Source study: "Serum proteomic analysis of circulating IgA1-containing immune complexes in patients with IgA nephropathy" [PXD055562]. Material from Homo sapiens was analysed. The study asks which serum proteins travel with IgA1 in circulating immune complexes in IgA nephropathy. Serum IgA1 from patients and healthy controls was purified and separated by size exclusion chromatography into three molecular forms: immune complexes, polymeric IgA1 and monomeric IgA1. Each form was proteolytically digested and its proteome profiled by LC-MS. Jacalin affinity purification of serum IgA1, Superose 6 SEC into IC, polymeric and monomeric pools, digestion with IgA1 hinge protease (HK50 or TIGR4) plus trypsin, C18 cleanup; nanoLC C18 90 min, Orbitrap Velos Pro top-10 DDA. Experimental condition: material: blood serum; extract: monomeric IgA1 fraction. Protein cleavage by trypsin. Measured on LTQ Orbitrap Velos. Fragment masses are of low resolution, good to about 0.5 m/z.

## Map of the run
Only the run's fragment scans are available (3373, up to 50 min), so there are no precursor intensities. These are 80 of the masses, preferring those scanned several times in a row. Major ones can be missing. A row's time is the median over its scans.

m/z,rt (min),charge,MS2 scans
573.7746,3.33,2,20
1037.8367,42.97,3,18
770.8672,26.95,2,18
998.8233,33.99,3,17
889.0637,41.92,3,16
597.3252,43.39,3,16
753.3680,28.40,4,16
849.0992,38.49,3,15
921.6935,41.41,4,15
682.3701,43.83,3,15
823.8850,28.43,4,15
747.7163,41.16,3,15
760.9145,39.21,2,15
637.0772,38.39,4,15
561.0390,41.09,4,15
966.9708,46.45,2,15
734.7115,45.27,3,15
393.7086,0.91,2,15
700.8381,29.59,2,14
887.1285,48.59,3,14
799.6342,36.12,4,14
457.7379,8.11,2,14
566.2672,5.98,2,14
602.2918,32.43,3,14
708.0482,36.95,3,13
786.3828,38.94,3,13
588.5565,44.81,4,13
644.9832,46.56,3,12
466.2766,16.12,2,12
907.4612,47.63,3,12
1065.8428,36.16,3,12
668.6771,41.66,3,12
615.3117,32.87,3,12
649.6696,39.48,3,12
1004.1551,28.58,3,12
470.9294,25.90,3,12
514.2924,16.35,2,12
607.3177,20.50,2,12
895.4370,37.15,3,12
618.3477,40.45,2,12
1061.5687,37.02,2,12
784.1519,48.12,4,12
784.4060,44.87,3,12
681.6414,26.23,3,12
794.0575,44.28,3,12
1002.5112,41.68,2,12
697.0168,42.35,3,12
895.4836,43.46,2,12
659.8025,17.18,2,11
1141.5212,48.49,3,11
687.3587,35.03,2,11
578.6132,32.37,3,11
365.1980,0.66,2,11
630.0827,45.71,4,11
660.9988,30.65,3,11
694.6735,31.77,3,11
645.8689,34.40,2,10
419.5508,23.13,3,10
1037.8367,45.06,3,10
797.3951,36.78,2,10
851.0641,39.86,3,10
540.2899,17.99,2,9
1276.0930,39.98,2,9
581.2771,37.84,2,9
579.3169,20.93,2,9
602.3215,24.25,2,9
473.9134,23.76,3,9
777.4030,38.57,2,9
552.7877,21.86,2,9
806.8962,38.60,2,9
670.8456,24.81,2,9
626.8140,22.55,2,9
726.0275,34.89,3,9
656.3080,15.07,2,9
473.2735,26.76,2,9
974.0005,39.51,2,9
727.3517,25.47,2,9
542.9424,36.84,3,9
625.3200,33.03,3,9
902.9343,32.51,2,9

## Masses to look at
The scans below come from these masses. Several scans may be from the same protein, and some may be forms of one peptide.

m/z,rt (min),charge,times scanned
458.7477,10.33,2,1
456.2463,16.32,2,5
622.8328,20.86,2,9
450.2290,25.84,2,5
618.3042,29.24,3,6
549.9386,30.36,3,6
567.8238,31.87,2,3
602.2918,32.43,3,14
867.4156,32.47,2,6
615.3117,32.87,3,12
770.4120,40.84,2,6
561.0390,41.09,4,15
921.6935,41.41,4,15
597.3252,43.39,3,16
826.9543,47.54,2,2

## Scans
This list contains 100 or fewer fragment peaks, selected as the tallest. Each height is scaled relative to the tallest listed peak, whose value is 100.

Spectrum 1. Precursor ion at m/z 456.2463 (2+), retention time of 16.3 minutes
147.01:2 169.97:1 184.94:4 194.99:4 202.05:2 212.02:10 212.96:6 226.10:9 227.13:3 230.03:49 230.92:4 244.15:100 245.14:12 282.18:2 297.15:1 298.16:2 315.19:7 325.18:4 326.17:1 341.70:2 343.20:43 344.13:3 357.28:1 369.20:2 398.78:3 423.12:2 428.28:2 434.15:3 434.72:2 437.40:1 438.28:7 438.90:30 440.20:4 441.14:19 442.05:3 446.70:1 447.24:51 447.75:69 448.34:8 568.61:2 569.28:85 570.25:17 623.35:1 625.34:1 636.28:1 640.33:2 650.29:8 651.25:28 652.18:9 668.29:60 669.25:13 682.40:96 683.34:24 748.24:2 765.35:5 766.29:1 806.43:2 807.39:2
Best hit: DNLDPIPK [confident]
Annotation: b2-H2O at 212.02, y2-H2O at 226.10, b2 at 230.03, y2 at 244.15, a3 at 315.19, b3-H2O at 325.18, b3 at 343.20, y7²⁺ at 398.78, b4-H2O at 440.20, b4-NH3 at 441.14, b4-NH3 iso1 at 442.05, prec-H2O²⁺ at 447.24, y5 at 569.28, y5 iso1 at 570.25, b6-H2O at 650.29, b6-NH3 at 651.25, b6-NH3 iso1 at 652.18, b6 at 668.29, b6 iso1 at 669.25, y6 at 682.40, y6 iso1 at 683.34, b7-NH3 at 748.24, b7 at 765.35, b7 iso1 at 766.29

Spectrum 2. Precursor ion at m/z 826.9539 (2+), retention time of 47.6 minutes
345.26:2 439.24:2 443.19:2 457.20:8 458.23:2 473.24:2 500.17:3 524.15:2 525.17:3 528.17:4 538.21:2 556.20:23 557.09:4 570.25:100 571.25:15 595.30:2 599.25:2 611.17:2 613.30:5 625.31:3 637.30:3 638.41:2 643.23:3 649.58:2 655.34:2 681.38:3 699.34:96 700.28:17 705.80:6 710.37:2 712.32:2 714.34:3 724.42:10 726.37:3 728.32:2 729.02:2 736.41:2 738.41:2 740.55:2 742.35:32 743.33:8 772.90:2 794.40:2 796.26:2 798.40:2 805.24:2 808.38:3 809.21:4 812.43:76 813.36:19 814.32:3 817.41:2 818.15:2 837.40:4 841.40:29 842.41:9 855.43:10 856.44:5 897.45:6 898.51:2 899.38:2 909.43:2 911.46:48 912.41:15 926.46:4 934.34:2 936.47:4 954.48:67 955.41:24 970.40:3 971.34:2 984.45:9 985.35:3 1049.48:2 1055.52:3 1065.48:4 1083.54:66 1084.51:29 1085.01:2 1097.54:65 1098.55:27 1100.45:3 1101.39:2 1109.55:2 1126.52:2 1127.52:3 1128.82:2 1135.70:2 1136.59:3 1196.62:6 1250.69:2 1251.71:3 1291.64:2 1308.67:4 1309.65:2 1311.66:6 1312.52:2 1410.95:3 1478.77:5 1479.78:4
Best hit: LEVDVWVIEPQGLR [confident]
Annotation: y3 at 345.26, b4-H2O at 439.24, b4 at 457.20, b4 iso1 at 458.23, y4 at 473.24, a5 at 528.17, b5-H2O at 538.21, b5 at 556.20, b5 iso1 at 557.09, y5 at 570.25, y5 iso1 at 571.25, y6-H2O at 681.38, y6 at 699.34, y6 iso1 at 700.28, y12²⁺ at 705.80, a6 at 714.34, b6-H2O at 724.42, b6 at 742.35, b6 iso1 at 743.33, y7 at 812.43, y7 iso1 at 813.36, b7 at 841.40, b7 iso1 at 842.41, y8 at 911.46, y8 iso1 at 912.41, a8 at 926.46, b8-H2O at 936.47, b8 at 954.48, b8 iso1 at 955.41, a9 at 1055.52, b9-H2O at 1065.48, b9 at 1083.54, b9 iso1 at 1084.51, y9 at 1097.54, y9 iso1 at 1098.55, y10 at 1196.62, b11-NH3 at 1291.64, b11 at 1308.67, b11 iso1 at 1309.65, y11 at 1311.66, y11 iso1 at 1312.52, b13 at 1478.77, b13 iso1 at 1479.78

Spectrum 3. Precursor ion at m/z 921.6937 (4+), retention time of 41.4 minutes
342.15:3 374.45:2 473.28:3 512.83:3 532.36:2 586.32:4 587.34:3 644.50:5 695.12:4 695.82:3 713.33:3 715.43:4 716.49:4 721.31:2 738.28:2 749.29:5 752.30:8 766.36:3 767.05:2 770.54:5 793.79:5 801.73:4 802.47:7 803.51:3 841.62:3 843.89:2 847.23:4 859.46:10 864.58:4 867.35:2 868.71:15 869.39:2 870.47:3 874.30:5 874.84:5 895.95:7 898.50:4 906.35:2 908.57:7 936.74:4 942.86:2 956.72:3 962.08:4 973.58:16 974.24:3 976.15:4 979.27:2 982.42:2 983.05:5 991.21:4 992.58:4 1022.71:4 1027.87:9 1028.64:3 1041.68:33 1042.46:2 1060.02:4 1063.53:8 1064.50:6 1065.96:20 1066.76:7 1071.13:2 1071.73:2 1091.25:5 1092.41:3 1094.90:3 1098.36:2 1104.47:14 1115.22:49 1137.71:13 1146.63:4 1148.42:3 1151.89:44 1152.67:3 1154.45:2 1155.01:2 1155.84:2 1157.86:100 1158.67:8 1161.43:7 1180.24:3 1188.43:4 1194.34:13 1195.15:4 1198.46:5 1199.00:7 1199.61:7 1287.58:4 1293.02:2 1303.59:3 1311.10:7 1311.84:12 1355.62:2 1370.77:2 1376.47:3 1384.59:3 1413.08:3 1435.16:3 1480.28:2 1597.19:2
Best hit: NVQFNYPHTSVTDVTQNNFHNYFGGSEIVVAGK [confident]
Annotation: b3 at 342.15, y5 at 473.28, y7 at 715.43, b6 at 766.36, y8 at 802.47, y8 iso1 at 803.51, y9 at 859.46, b22-H2O³⁺ or b22-NH3³⁺ at 868.71, y10-H2O at 898.50, b17²⁺ or y27³⁺ at 973.58, y19²⁺ at 1041.68, y11 at 1063.53, y11 iso1 at 1064.50, y29³⁺ at 1065.96, b19²⁺ or b29³⁺ at 1104.47, y30³⁺ at 1115.22, y31-H2O³⁺ or y31-NH3³⁺ at 1151.89, y31³⁺ at 1157.86, b10 at 1188.43, b11 at 1287.58, b22²⁺ at 1311.10

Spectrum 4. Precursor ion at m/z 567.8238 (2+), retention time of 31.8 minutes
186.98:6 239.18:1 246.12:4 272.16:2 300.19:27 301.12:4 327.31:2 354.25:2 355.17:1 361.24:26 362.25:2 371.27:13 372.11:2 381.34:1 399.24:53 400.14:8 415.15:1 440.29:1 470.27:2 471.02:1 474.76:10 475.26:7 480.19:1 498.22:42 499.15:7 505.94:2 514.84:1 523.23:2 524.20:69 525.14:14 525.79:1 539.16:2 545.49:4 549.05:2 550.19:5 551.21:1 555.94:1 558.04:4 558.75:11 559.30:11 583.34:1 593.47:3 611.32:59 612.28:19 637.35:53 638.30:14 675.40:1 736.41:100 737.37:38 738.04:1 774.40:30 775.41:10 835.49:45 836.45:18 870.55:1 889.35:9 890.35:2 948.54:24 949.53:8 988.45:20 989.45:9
Best hit: GELVVLYDVK [confident]
Annotation: b2 at 186.98, y2 at 246.12, b3 at 300.19, y3 at 361.24, y3 iso1 at 362.25, a4 at 371.27, b4 at 399.24, b4 iso1 at 400.14, a5 at 470.27, y8²⁺ at 474.76, b5 at 498.22, b5 iso1 at 499.15, y4 at 524.20, y4 iso1 at 525.14, prec-H2O²⁺ at 558.75, b6-H2O at 593.47, b6 at 611.32, b6 iso1 at 612.28, y5 at 637.35, y5 iso1 at 638.30, y6 at 736.41, y6 iso1 at 737.37, b7 at 774.40, b7 iso1 at 775.41, y7 at 835.49, y7 iso1 at 836.45, b8 at 889.35, b8 iso1 at 890.35, y8 at 948.54, y8 iso1 at 949.53, b9 at 988.45, b9 iso1 at 989.45

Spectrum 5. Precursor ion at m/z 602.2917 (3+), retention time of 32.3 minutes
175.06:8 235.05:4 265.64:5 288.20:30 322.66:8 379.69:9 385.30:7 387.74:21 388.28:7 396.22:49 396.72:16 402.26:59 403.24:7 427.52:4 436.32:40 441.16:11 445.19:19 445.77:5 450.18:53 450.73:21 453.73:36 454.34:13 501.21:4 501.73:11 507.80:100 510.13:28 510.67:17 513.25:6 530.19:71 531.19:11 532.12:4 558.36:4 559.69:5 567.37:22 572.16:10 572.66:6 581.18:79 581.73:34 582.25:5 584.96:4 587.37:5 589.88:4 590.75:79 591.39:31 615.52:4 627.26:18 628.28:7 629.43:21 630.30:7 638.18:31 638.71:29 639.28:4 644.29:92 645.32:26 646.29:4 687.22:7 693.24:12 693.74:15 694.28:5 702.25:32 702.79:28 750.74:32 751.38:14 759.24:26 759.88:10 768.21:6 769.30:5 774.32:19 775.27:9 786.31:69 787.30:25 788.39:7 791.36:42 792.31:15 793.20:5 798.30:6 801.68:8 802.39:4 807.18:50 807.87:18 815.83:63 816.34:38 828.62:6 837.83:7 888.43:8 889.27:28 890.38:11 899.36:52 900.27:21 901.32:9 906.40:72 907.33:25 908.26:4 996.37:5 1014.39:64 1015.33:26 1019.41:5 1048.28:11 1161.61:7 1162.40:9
Best hit: AEDHFSVIDFNQNIR [confident]
Annotation: y1 at 175.06, y4²⁺ at 265.64, y2 at 288.20, y5²⁺ at 322.66, y6²⁺ at 396.22, y3 at 402.26, y3 iso1 at 403.24, b8-H2O²⁺ at 441.16, b8²⁺ at 450.18, y7²⁺ at 453.73, b9²⁺ at 507.80, y8²⁺ at 510.13, y4-NH3 at 513.25, y4 at 530.19, y4 iso1 at 531.19, y9²⁺ at 559.69, a5 or b10-H2O²⁺ at 572.16, b10²⁺ at 581.18, y5-NH3 at 627.26, y5-NH3 iso1 at 628.28, b11-H2O²⁺ at 629.43, b11²⁺ at 638.18, y5 at 644.29, y5 iso1 at 645.32, b6 at 687.22, b12-H2O²⁺ at 693.24, b12²⁺ at 702.25, b13²⁺ at 759.24, y6-NH3 at 774.32, y6-NH3 iso1 at 775.27, b7 at 786.31, b7 iso1 at 787.30, y6 at 791.36, y6 iso1 at 792.31, b14²⁺ at 815.83, b8 at 899.36, b8 iso1 at 900.27, y7 at 906.40, y7 iso1 at 907.33, b9-H2O at 996.37, b9 at 1014.39, b9 iso1 at 1015.33, y8 at 1019.41, b10 at 1161.61

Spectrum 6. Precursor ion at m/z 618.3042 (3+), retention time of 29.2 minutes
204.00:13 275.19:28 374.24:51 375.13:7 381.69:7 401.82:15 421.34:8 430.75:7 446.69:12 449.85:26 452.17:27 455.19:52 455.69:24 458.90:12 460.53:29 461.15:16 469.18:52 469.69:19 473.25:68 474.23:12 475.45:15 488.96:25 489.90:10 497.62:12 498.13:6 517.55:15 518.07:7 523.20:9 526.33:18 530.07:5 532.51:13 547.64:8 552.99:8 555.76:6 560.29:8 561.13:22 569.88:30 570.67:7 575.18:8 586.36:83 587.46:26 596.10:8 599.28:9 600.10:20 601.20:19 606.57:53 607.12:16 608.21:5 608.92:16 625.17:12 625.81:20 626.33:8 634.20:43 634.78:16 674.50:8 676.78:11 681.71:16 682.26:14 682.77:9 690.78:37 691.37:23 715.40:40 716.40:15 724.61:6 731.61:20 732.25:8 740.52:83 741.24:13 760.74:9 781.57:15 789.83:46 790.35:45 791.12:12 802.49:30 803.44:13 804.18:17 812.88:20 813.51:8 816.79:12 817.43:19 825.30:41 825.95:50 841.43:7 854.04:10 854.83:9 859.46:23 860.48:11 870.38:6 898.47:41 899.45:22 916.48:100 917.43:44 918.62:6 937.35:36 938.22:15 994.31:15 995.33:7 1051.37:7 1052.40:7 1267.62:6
Against scan 3, the neutral mass is about 1830.85 Da lighter. Recurring here: that scan's y5, y7, y8 and y9.
Best hit: NNFHNYFGGSEIVVAGK [confident]
Annotation: y2 at 204.00, y3 at 275.19, y4 at 374.24, y4 iso1 at 375.13, y8²⁺ at 401.82, y5-H2O at 455.19, y10²⁺ at 458.90, b7²⁺ at 469.18, y5 at 473.25, y5 iso1 at 474.23, b8²⁺ at 497.62, b9²⁺ at 526.33, y11²⁺ at 532.51, b10²⁺ at 569.88, y6 at 586.36, y6 iso1 at 587.46, a5 at 599.28, b11²⁺ at 634.20, b12²⁺ at 690.78, y7 at 715.40, y7 iso1 at 716.40, b13²⁺ at 740.52, b14²⁺ at 789.83, b6 at 790.35, y8 at 802.49, y8 iso1 at 803.44, y15²⁺ at 812.88, b15²⁺ at 825.30, y9-H2O at 841.43, b16²⁺ at 854.04, y9 at 859.46, y9 iso1 at 860.48, y16²⁺ at 870.38, y10 at 916.48, y10 iso1 at 917.43, b7 at 937.35, b7 iso1 at 938.22, b8 at 994.31, b8 iso1 at 995.33, b9 at 1051.37, b11 at 1267.62

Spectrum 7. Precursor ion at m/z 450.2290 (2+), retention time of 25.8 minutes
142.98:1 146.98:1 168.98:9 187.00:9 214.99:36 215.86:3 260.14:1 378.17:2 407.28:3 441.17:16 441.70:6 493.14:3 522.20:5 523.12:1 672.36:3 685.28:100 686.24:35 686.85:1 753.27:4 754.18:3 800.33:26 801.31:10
Best hit: VDYDFLK [confident]
Annotation: y1 at 146.98, a2 at 187.00, b2 at 214.99, y2 at 260.14, b3 at 378.17, y3 at 407.28, prec-H2O²⁺ at 441.17, b4 at 493.14, y4 at 522.20, y4 iso1 at 523.12, y5 at 685.28, y5 iso1 at 686.24, b6 at 753.27, b6 iso1 at 754.18, y6 at 800.33, y6 iso1 at 801.31

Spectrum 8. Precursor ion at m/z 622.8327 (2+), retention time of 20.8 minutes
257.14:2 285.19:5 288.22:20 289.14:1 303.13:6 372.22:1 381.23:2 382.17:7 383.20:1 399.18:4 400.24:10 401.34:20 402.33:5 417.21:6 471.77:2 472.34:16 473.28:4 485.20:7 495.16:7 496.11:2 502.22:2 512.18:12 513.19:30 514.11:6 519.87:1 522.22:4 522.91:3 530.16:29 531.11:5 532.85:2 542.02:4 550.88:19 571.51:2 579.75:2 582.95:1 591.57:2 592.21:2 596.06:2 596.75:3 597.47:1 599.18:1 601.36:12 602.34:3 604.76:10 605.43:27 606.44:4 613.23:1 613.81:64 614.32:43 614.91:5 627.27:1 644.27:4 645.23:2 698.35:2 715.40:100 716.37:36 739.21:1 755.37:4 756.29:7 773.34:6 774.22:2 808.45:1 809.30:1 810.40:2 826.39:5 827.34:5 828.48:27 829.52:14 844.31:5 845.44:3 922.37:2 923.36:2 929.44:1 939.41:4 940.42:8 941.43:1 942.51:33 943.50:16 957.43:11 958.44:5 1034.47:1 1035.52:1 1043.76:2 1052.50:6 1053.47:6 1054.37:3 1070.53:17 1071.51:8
Best hit: SGGTNINEALLR [confident]
Annotation: b4-H2O at 285.19, y2 at 288.22, b4 at 303.13, b5-H2O at 399.18, b5-NH3 at 400.24, y3 at 401.34, y3 iso1 at 402.33, b5 at 417.21, y4 at 472.34, y4 iso1 at 473.28, a6 at 502.22, b6-H2O at 512.18, b6-NH3 or y9-H2O²⁺ at 513.19, b6 at 530.16, b6 iso1 at 531.11, y10²⁺ at 550.88, y5 at 601.36, y5 iso1 at 602.34, prec-H2O²⁺ at 613.81, b7 at 644.27, b7 iso1 at 645.23, y6 at 715.40, y6 iso1 at 716.37, b8-H2O at 755.37, b8-NH3 at 756.29, b8 at 773.34, b8 iso1 at 774.22, y7-H2O at 810.40, b9-H2O at 826.39, b9-NH3 at 827.34, y7 at 828.48, y7 iso1 at 829.52, b9 at 844.31, b9 iso1 at 845.44, b10-H2O at 939.41, b10-NH3 at 940.42, b10-NH3 iso1 at 941.43, y8 at 942.51, y8 iso1 at 943.50, b10 at 957.43, b10 iso1 at 958.44, b11-H2O at 1052.50, b11-NH3 at 1053.47, b11-NH3 iso1 at 1054.37, b11 at 1070.53, b11 iso1 at 1071.51

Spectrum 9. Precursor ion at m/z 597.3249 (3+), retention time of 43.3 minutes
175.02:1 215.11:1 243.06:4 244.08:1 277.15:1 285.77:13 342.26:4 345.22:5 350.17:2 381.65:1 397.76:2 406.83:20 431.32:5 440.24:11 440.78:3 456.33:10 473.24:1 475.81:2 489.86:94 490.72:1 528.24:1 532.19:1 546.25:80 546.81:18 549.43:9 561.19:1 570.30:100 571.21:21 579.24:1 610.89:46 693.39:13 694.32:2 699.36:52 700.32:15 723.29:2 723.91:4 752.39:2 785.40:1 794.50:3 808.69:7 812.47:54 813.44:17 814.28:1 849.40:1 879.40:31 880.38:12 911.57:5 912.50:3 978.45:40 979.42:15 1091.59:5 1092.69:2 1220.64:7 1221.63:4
Relative to scan 2, this peptide measures about 137.06 Da heavier. The peaks in common include that scan's y3, y4, y5, y6, y7 and y8. Shifted by that mass: scan 2's b5 to 693.39 (b6 here), b6 to 879.40 (b7 here), b7 to 978.45 (b8 here), b8 to 1091.59 (b9 here), b9 to 1220.64 (b10 here).
Best hit: HLEVDVWVIEPQGLR [confident]
Annotation: y5²⁺ at 285.77, y3 at 345.22, y6²⁺ at 350.17, y7²⁺ at 406.83, b7-H2O²⁺ at 431.32, b7²⁺ at 440.24, y8²⁺ at 456.33, y4 at 473.24, b8²⁺ at 489.86, b9²⁺ at 546.25, y9²⁺ at 549.43, y5 at 570.30, y5 iso1 at 571.21, b10²⁺ at 610.89, b6 at 693.39, b6 iso1 at 694.32, y6 at 699.36, y6 iso1 at 700.32, y7-H2O at 794.50, b14²⁺ at 808.69, y7 at 812.47, y7 iso1 at 813.44, b7 at 879.40, b7 iso1 at 880.38, y8 at 911.57, y8 iso1 at 912.50, b8 at 978.45, b8 iso1 at 979.42, b9 at 1091.59, b9 iso1 at 1092.69, b10 at 1220.64, b10 iso1 at 1221.63

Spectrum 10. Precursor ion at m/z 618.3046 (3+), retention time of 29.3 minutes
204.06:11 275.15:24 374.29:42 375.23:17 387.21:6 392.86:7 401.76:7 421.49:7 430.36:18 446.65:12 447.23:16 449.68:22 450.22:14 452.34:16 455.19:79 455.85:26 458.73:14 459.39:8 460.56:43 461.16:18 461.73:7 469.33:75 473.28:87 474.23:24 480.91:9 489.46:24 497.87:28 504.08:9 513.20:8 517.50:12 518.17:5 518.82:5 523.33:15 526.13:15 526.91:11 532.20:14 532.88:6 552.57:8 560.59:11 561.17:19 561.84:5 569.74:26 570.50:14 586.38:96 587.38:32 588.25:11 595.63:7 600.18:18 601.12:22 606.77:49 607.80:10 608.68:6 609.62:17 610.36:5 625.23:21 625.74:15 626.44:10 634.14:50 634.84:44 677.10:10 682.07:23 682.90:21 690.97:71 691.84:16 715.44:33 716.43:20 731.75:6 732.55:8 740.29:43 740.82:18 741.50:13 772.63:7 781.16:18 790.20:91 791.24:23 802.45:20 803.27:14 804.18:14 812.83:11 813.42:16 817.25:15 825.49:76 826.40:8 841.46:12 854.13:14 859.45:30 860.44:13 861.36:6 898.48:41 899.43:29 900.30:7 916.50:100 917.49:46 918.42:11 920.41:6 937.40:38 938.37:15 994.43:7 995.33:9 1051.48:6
Same precursor as scan 6 and at about the same time. Shared peaks include scan 6's y7, y8, y8²⁺, y9, y10, y10²⁺, y11²⁺ and y15²⁺.
Best hit: NNFHNYFGGSEIVVAGK [confident]
Annotation: y2 at 204.06, y3 at 275.15, y4 at 374.29, y8-H2O²⁺ at 392.86, y8²⁺ at 401.76, y9²⁺ at 430.36, y5-H2O at 455.19, y10²⁺ at 458.73, b7²⁺ at 469.33, y5 at 473.28, y5 iso1 at 474.23, b8²⁺ at 497.87, b4 at 513.20, b9²⁺ at 526.13, y11²⁺ at 532.20, b10²⁺ at 569.74, y6 at 586.38, y6 iso1 at 587.38, b11²⁺ at 634.14, b12²⁺ at 690.97, y7 at 715.44, y7 iso1 at 716.43, b13²⁺ at 740.29, b14²⁺ or b6 at 790.20, y8 at 802.45, y15²⁺ at 812.83, b15²⁺ at 825.49, b16²⁺ at 854.13, y9 at 859.45, y9 iso1 at 860.44, y10 at 916.50, y10 iso1 at 917.49, b7-NH3 at 920.41, b7 at 937.40, b7 iso1 at 938.37, b8 at 994.43, b9 at 1051.48

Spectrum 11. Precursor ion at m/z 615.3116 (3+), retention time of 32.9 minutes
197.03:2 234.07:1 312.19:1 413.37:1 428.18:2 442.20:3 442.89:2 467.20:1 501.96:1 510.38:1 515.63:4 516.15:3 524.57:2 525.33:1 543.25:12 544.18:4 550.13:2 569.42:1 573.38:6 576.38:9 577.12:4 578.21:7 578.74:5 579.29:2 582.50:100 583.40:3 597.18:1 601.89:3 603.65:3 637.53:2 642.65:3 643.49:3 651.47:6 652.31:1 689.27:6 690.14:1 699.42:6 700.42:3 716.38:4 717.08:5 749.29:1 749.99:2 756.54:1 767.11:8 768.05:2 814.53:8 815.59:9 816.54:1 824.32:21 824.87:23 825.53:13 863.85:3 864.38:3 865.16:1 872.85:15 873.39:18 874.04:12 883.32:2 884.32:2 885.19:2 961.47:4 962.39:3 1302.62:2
Best hit: VPDTFEGHFDGVPVISK [confident]
Annotation: b8²⁺ at 442.20, b9²⁺ at 515.63, y5 at 543.25, y5 iso1 at 544.18, b10²⁺ at 573.38, y16-H2O³⁺ at 576.38, y11²⁺ at 578.21, y16³⁺ at 582.50, b11²⁺ at 601.89, b12²⁺ at 651.47, b6 at 689.27, b6 iso1 at 690.14, y7 at 699.42, y7 iso1 at 700.42, y13²⁺ at 716.38, y14²⁺ at 767.11, y8 at 814.53, y15-H2O²⁺ at 815.59, y15²⁺ at 824.87, y16²⁺ at 873.39, b8 at 883.32, y9 at 961.47, y9 iso1 at 962.39

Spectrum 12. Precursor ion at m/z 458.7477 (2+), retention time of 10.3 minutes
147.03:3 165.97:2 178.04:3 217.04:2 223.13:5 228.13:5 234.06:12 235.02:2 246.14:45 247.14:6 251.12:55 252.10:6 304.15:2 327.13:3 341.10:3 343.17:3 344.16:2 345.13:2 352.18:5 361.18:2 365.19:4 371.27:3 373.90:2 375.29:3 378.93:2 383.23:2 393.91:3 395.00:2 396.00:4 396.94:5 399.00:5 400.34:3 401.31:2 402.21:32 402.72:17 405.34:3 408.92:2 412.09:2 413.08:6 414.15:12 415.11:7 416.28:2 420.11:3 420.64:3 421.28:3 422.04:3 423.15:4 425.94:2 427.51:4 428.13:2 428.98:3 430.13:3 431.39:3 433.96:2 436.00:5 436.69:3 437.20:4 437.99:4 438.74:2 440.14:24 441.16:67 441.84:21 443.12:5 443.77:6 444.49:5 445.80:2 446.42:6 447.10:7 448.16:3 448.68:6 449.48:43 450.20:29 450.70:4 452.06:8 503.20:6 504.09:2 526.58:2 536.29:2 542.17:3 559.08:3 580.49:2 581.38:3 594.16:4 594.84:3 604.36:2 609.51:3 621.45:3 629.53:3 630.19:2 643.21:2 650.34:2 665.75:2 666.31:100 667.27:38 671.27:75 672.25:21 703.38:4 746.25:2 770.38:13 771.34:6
Best hit: LHYQEVK [confident]
Annotation: y1 at 147.03, a2 at 223.13, y2-H2O at 228.13, b2-NH3 at 234.06, y2 at 246.14, b2 at 251.12, y6²⁺ at 402.21, b3 at 414.15, prec-H2O²⁺ at 449.48, y4 at 503.20, y4 iso1 at 504.09, b4 at 542.17, y5 at 666.31, y5 iso1 at 667.27, b5 at 671.27, b5 iso1 at 672.25, b6 at 770.38, b6 iso1 at 771.34

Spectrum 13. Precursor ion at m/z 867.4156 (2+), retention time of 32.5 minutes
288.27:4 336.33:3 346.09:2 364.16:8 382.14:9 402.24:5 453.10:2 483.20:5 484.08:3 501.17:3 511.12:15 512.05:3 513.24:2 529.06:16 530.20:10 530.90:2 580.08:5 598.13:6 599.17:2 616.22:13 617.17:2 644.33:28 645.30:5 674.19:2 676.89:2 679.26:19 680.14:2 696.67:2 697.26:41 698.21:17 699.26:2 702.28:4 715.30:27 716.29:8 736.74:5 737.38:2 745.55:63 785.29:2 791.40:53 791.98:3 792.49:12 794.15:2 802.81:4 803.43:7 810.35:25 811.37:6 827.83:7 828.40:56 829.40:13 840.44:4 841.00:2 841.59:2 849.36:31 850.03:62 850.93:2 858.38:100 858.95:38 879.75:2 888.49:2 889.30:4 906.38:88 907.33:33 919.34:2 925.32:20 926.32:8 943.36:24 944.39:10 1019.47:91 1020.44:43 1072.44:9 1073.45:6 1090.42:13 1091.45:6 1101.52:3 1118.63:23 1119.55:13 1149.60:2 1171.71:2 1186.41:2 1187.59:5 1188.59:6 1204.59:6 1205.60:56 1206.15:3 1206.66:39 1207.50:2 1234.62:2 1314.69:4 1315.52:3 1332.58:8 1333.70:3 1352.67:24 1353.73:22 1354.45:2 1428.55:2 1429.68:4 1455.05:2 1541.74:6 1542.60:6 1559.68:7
Relative to scan 5, this peptide measures about 71.04 Da lighter. Recurring here: scan 5's y2, y3, y5, y6, y7 and y8. Moved by the same mass: that scan's b6 to 616.22 (b5 here), b7 to 715.30 (b6 here), b8 to 828.40 (b7 here), b9 to 943.36 (b8 here), b10 to 1090.42 (b9 here).
Best hit: EDHFSVIDFNQNIR [confident]
Annotation: y2 at 288.27, b3-H2O at 364.16, b3 at 382.14, y3 at 402.24, a4 at 501.17, b4-H2O at 511.12, b4-H2O iso1 at 512.05, b4 at 529.06, b5-H2O at 598.13, b5 at 616.22, b5 iso1 at 617.17, y5 at 644.33, y5 iso1 at 645.30, y11²⁺ at 676.89, b6-H2O at 697.26, b6-H2O iso1 at 698.21, b6 at 715.30, b6 iso1 at 716.29, y12²⁺ at 745.55, y6 at 791.40, b7-H2O at 810.35, b7-H2O iso1 at 811.37, b7 at 828.40, b7 iso1 at 829.40, prec-H2O²⁺ at 858.38, y7-NH3 at 889.30, y7 at 906.38, y7 iso1 at 907.33, b8-H2O at 925.32, b8-H2O iso1 at 926.32, b8 at 943.36, b8 iso1 at 944.39, y8 at 1019.47, y8 iso1 at 1020.44, b9-H2O at 1072.44, b9-H2O iso1 at 1073.45, b9 at 1090.42, b9 iso1 at 1091.45, y9-NH3 at 1101.52, y9 at 1118.63, y9 iso1 at 1119.55, b10-H2O at 1186.41, y10-NH3 at 1188.59, b10 at 1204.59, y10 at 1205.60, b11-H2O at 1314.69, b11 at 1332.58, b11 iso1 at 1333.70, y11 at 1352.67, y11 iso1 at 1353.73, b12-H2O at 1428.55, b12-NH3 at 1429.68, b13-H2O at 1541.74, b13 at 1559.68

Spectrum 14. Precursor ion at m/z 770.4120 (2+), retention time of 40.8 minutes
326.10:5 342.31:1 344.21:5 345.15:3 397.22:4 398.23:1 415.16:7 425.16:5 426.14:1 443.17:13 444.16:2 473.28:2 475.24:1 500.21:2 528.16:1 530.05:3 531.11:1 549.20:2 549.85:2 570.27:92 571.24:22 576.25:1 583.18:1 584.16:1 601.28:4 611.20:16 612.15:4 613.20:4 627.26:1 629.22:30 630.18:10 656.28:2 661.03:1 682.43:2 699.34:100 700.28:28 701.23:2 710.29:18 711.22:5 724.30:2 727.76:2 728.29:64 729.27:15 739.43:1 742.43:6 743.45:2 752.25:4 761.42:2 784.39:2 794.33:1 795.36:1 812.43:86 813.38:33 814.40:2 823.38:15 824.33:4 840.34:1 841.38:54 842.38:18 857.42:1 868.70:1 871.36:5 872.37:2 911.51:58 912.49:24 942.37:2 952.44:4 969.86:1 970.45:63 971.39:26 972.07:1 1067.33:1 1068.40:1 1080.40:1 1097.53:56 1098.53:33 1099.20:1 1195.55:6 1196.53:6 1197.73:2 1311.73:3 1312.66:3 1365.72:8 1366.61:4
Compared with scan 2, the neutral mass is about 113.08 Da lighter. Shared peaks include scan 2's y4, y5, y6, y7, y8, y9, y10 and y11. Shifted by that mass: that scan's b4 to 344.21 (b3 here), b5 to 443.17 (b4 here), b6 to 629.22 (b5 here), b7 to 728.29 (b6 here), b8 to 841.38 (b7 here).
Best hit: EVDVWVIEPQGLR [confident]
Annotation: b3-H2O at 326.10, b3 at 344.21, y3 at 345.15, a4 at 415.16, b4-H2O at 425.16, b4-H2O iso1 at 426.14, b4 at 443.17, b4 iso1 at 444.16, y4 at 473.28, y5 at 570.27, y5 iso1 at 571.24, a5 at 601.28, b5-H2O at 611.20, b5-H2O iso1 at 612.15, b5 at 629.22, b5 iso1 at 630.18, y11²⁺ at 656.28, y6 at 699.34, y6 iso1 at 700.28, b6-H2O at 710.29, b6-H2O iso1 at 711.22, b6 at 728.29, b6 iso1 at 729.27, prec-H2O²⁺ at 761.42, y7 at 812.43, y7 iso1 at 813.38, b7-H2O at 823.38, b7-H2O iso1 at 824.33, b7 at 841.38, b7 iso1 at 842.38, y8 at 911.51, y8 iso1 at 912.49, b8-H2O at 952.44, b8 at 970.45, b8 iso1 at 971.39, y9 at 1097.53, y9 iso1 at 1098.53, b10 at 1195.55, y10 at 1196.53, y11 at 1311.73, b12 at 1365.72, b12 iso1 at 1366.61

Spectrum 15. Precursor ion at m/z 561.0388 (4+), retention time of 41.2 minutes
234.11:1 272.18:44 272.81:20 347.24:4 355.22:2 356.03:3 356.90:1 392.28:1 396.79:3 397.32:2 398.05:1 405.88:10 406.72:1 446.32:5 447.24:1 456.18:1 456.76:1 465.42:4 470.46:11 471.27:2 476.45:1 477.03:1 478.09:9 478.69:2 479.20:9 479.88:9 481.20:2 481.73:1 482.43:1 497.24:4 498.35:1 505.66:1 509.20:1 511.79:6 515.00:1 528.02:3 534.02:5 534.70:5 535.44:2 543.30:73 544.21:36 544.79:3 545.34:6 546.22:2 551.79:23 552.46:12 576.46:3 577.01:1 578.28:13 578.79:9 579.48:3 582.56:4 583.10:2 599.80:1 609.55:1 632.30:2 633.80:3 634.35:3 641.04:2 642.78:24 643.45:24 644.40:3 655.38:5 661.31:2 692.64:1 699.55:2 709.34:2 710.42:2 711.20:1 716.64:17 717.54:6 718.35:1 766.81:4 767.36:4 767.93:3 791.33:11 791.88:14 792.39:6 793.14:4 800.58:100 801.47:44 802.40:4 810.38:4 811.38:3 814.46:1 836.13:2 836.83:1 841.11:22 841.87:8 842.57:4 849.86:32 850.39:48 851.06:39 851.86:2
Relative to scan 11, the neutral mass is about 397.21 Da heavier. Shared peaks include that scan's y5, y11²⁺ and y13²⁺. Moved by the same mass, divided by the ion's charge: scan 11's b11²⁺ to 800.58 (b14²⁺ here), b12²⁺ to 850.39 (b15²⁺ here).
Best hit: FLHVPDTFEGHFDGVPVISK [confident]
Annotation: y5²⁺ at 272.18, y3 at 347.24, b7²⁺ at 405.88, y4 at 446.32, y4 iso1 at 447.24, y13³⁺ at 478.09, b4 at 497.24, b4 iso1 at 498.35, y5 at 543.30, y11²⁺ at 578.28, y12²⁺ at 642.78, b6 at 709.34, y13²⁺ at 716.64, b14-H2O²⁺ at 791.33, b14²⁺ at 800.58, b7 at 810.38, b15-H2O²⁺ at 841.11, b15²⁺ at 850.39

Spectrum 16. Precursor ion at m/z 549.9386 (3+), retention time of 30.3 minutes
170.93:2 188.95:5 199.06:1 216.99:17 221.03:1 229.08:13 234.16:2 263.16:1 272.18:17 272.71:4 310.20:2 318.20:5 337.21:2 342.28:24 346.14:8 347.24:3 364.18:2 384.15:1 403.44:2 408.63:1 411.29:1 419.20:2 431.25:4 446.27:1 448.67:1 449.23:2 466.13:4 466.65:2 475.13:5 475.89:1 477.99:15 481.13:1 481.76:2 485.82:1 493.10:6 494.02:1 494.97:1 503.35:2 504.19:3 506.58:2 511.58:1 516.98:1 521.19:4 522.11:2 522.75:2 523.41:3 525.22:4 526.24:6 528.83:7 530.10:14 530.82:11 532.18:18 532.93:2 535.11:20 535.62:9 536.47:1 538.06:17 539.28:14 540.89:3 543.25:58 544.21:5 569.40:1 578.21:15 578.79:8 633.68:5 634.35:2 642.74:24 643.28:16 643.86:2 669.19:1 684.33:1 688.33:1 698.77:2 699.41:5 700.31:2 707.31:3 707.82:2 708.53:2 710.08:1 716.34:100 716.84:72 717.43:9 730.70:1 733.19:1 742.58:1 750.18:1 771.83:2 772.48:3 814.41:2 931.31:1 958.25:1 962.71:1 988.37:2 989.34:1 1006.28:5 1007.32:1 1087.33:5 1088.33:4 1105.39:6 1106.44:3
Against scan 11, this peptide measures about 196.12 Da lighter. Shared peaks include scan 11's y5, y7, y11²⁺ and y13²⁺. Moved by the same mass: scan 11's b6 to 493.10 (b4 here).
Best hit: DTFEGHFDGVPVISK [confident]
Annotation: a2 at 188.95, b2 at 216.99, y2 at 234.16, y5²⁺ at 272.18, b3-H2O at 346.14, b8-H2O²⁺ at 466.13, y13³⁺ at 477.99, b4 at 493.10, b4 iso1 at 494.02, y5-H2O at 525.22, y5-NH3 at 526.24, b5-H2O at 532.18, y5 at 543.25, y5 iso1 at 544.21, y11²⁺ at 578.21, y12²⁺ at 642.74, y7 at 699.41, y7 iso1 at 700.31, y13²⁺ at 716.34, b9-H2O at 988.37, b9-H2O iso1 at 989.34, b9 at 1006.28, b9 iso1 at 1007.32, b10-H2O at 1087.33, b10-H2O iso1 at 1088.33, b10 at 1105.39, b10 iso1 at 1106.44

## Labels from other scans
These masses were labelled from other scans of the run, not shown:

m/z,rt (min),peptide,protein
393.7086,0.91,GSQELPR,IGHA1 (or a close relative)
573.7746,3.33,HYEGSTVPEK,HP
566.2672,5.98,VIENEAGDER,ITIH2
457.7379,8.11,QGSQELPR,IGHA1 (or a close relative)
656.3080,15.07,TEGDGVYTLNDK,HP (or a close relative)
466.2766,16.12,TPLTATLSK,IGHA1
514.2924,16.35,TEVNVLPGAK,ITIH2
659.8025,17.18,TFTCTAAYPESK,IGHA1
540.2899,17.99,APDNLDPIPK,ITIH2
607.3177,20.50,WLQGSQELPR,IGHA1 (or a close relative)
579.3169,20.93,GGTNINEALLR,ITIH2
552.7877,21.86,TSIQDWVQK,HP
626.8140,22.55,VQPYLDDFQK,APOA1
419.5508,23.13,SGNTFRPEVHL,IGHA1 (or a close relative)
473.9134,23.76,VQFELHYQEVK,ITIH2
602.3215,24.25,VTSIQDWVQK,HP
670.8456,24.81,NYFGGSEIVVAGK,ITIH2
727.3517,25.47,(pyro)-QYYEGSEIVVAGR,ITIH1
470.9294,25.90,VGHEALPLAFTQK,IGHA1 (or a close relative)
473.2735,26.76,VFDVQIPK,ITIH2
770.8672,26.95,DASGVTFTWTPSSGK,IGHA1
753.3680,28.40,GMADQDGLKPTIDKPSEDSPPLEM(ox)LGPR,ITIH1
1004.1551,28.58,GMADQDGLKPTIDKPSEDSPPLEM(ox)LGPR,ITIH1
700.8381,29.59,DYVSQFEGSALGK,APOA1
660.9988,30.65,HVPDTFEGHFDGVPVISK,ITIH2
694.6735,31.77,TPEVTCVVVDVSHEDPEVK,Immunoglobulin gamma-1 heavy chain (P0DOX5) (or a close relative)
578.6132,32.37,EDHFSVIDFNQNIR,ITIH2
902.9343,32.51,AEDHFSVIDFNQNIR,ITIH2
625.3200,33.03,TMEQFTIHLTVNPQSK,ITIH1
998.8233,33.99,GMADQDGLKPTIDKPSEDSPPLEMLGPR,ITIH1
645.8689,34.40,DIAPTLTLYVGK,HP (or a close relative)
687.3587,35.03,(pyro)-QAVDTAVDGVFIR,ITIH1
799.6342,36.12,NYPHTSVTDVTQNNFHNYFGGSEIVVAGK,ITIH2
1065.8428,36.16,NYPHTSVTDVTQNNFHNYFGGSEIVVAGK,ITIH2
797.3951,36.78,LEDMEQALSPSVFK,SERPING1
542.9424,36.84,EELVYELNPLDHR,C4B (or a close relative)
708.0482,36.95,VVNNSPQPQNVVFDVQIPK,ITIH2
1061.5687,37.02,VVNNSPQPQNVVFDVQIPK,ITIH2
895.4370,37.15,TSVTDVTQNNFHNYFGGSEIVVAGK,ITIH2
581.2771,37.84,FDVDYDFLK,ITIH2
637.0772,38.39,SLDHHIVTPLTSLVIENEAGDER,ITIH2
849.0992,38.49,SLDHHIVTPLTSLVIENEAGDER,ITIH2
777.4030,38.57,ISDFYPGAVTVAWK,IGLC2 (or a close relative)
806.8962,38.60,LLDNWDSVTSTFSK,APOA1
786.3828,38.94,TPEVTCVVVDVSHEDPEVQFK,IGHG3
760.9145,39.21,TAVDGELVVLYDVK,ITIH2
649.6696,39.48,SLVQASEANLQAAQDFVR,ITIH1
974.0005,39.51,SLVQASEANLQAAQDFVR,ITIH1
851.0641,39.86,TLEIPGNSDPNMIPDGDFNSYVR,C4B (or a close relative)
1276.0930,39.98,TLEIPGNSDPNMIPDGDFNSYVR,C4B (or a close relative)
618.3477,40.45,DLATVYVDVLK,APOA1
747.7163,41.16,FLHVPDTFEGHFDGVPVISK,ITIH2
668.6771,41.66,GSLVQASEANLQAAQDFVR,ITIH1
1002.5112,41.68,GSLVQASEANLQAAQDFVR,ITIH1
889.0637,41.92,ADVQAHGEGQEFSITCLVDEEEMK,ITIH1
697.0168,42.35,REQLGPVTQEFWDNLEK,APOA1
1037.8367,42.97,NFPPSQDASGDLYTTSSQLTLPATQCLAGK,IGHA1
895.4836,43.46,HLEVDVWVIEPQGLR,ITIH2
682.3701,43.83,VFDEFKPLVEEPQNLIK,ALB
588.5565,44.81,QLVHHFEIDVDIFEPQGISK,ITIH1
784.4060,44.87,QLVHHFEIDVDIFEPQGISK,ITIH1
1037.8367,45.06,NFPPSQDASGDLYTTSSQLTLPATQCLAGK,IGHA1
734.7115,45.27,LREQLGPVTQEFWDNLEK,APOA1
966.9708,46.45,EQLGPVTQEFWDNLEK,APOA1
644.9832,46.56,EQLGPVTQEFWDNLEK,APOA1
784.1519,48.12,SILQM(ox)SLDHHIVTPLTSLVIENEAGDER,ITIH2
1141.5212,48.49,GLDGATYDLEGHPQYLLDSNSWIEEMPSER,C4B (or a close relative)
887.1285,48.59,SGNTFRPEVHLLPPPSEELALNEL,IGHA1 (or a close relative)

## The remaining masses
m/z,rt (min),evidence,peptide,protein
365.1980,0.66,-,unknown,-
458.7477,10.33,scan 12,LHYQEVK,ITIH2
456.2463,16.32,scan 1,DNLDPIPK,ITIH2
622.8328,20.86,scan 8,SGGTNINEALLR,ITIH2
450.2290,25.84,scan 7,VDYDFLK,ITIH2
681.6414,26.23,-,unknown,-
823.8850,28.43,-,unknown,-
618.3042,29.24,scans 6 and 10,NNFHNYFGGSEIVVAGK,ITIH2
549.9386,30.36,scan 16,DTFEGHFDGVPVISK,ITIH2
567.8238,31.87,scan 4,GELVVLYDVK,ITIH2
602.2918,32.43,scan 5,AEDHFSVIDFNQNIR,ITIH2
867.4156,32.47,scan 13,EDHFSVIDFNQNIR,ITIH2
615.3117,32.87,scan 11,VPDTFEGHFDGVPVISK,ITIH2
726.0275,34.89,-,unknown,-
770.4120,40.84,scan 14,EVDVWVIEPQGLR,ITIH2
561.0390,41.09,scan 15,FLHVPDTFEGHFDGVPVISK,ITIH2
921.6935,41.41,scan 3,NVQFNYPHTSVTDVTQNNFHNYFGGSEIVVAGK,ITIH2
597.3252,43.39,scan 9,HLEVDVWVIEPQGLR,ITIH2
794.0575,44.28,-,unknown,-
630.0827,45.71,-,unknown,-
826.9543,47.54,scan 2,LEVDVWVIEPQGLR,ITIH2
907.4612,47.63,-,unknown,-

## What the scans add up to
- Scans 1, 2, 3, 4, 5, 6, 7, 8, 9, 10, 11, 12, 13, 14, 15 and 16: 15 peptides of Inter-alpha-trypsin inhibitor heavy chain H2 (ITIH2, P19823). These scans cover residues 181-187, 208-242, 271-280, 302-309, 342-356, 383-394, 457-463 and 500-532 of its 946 residues.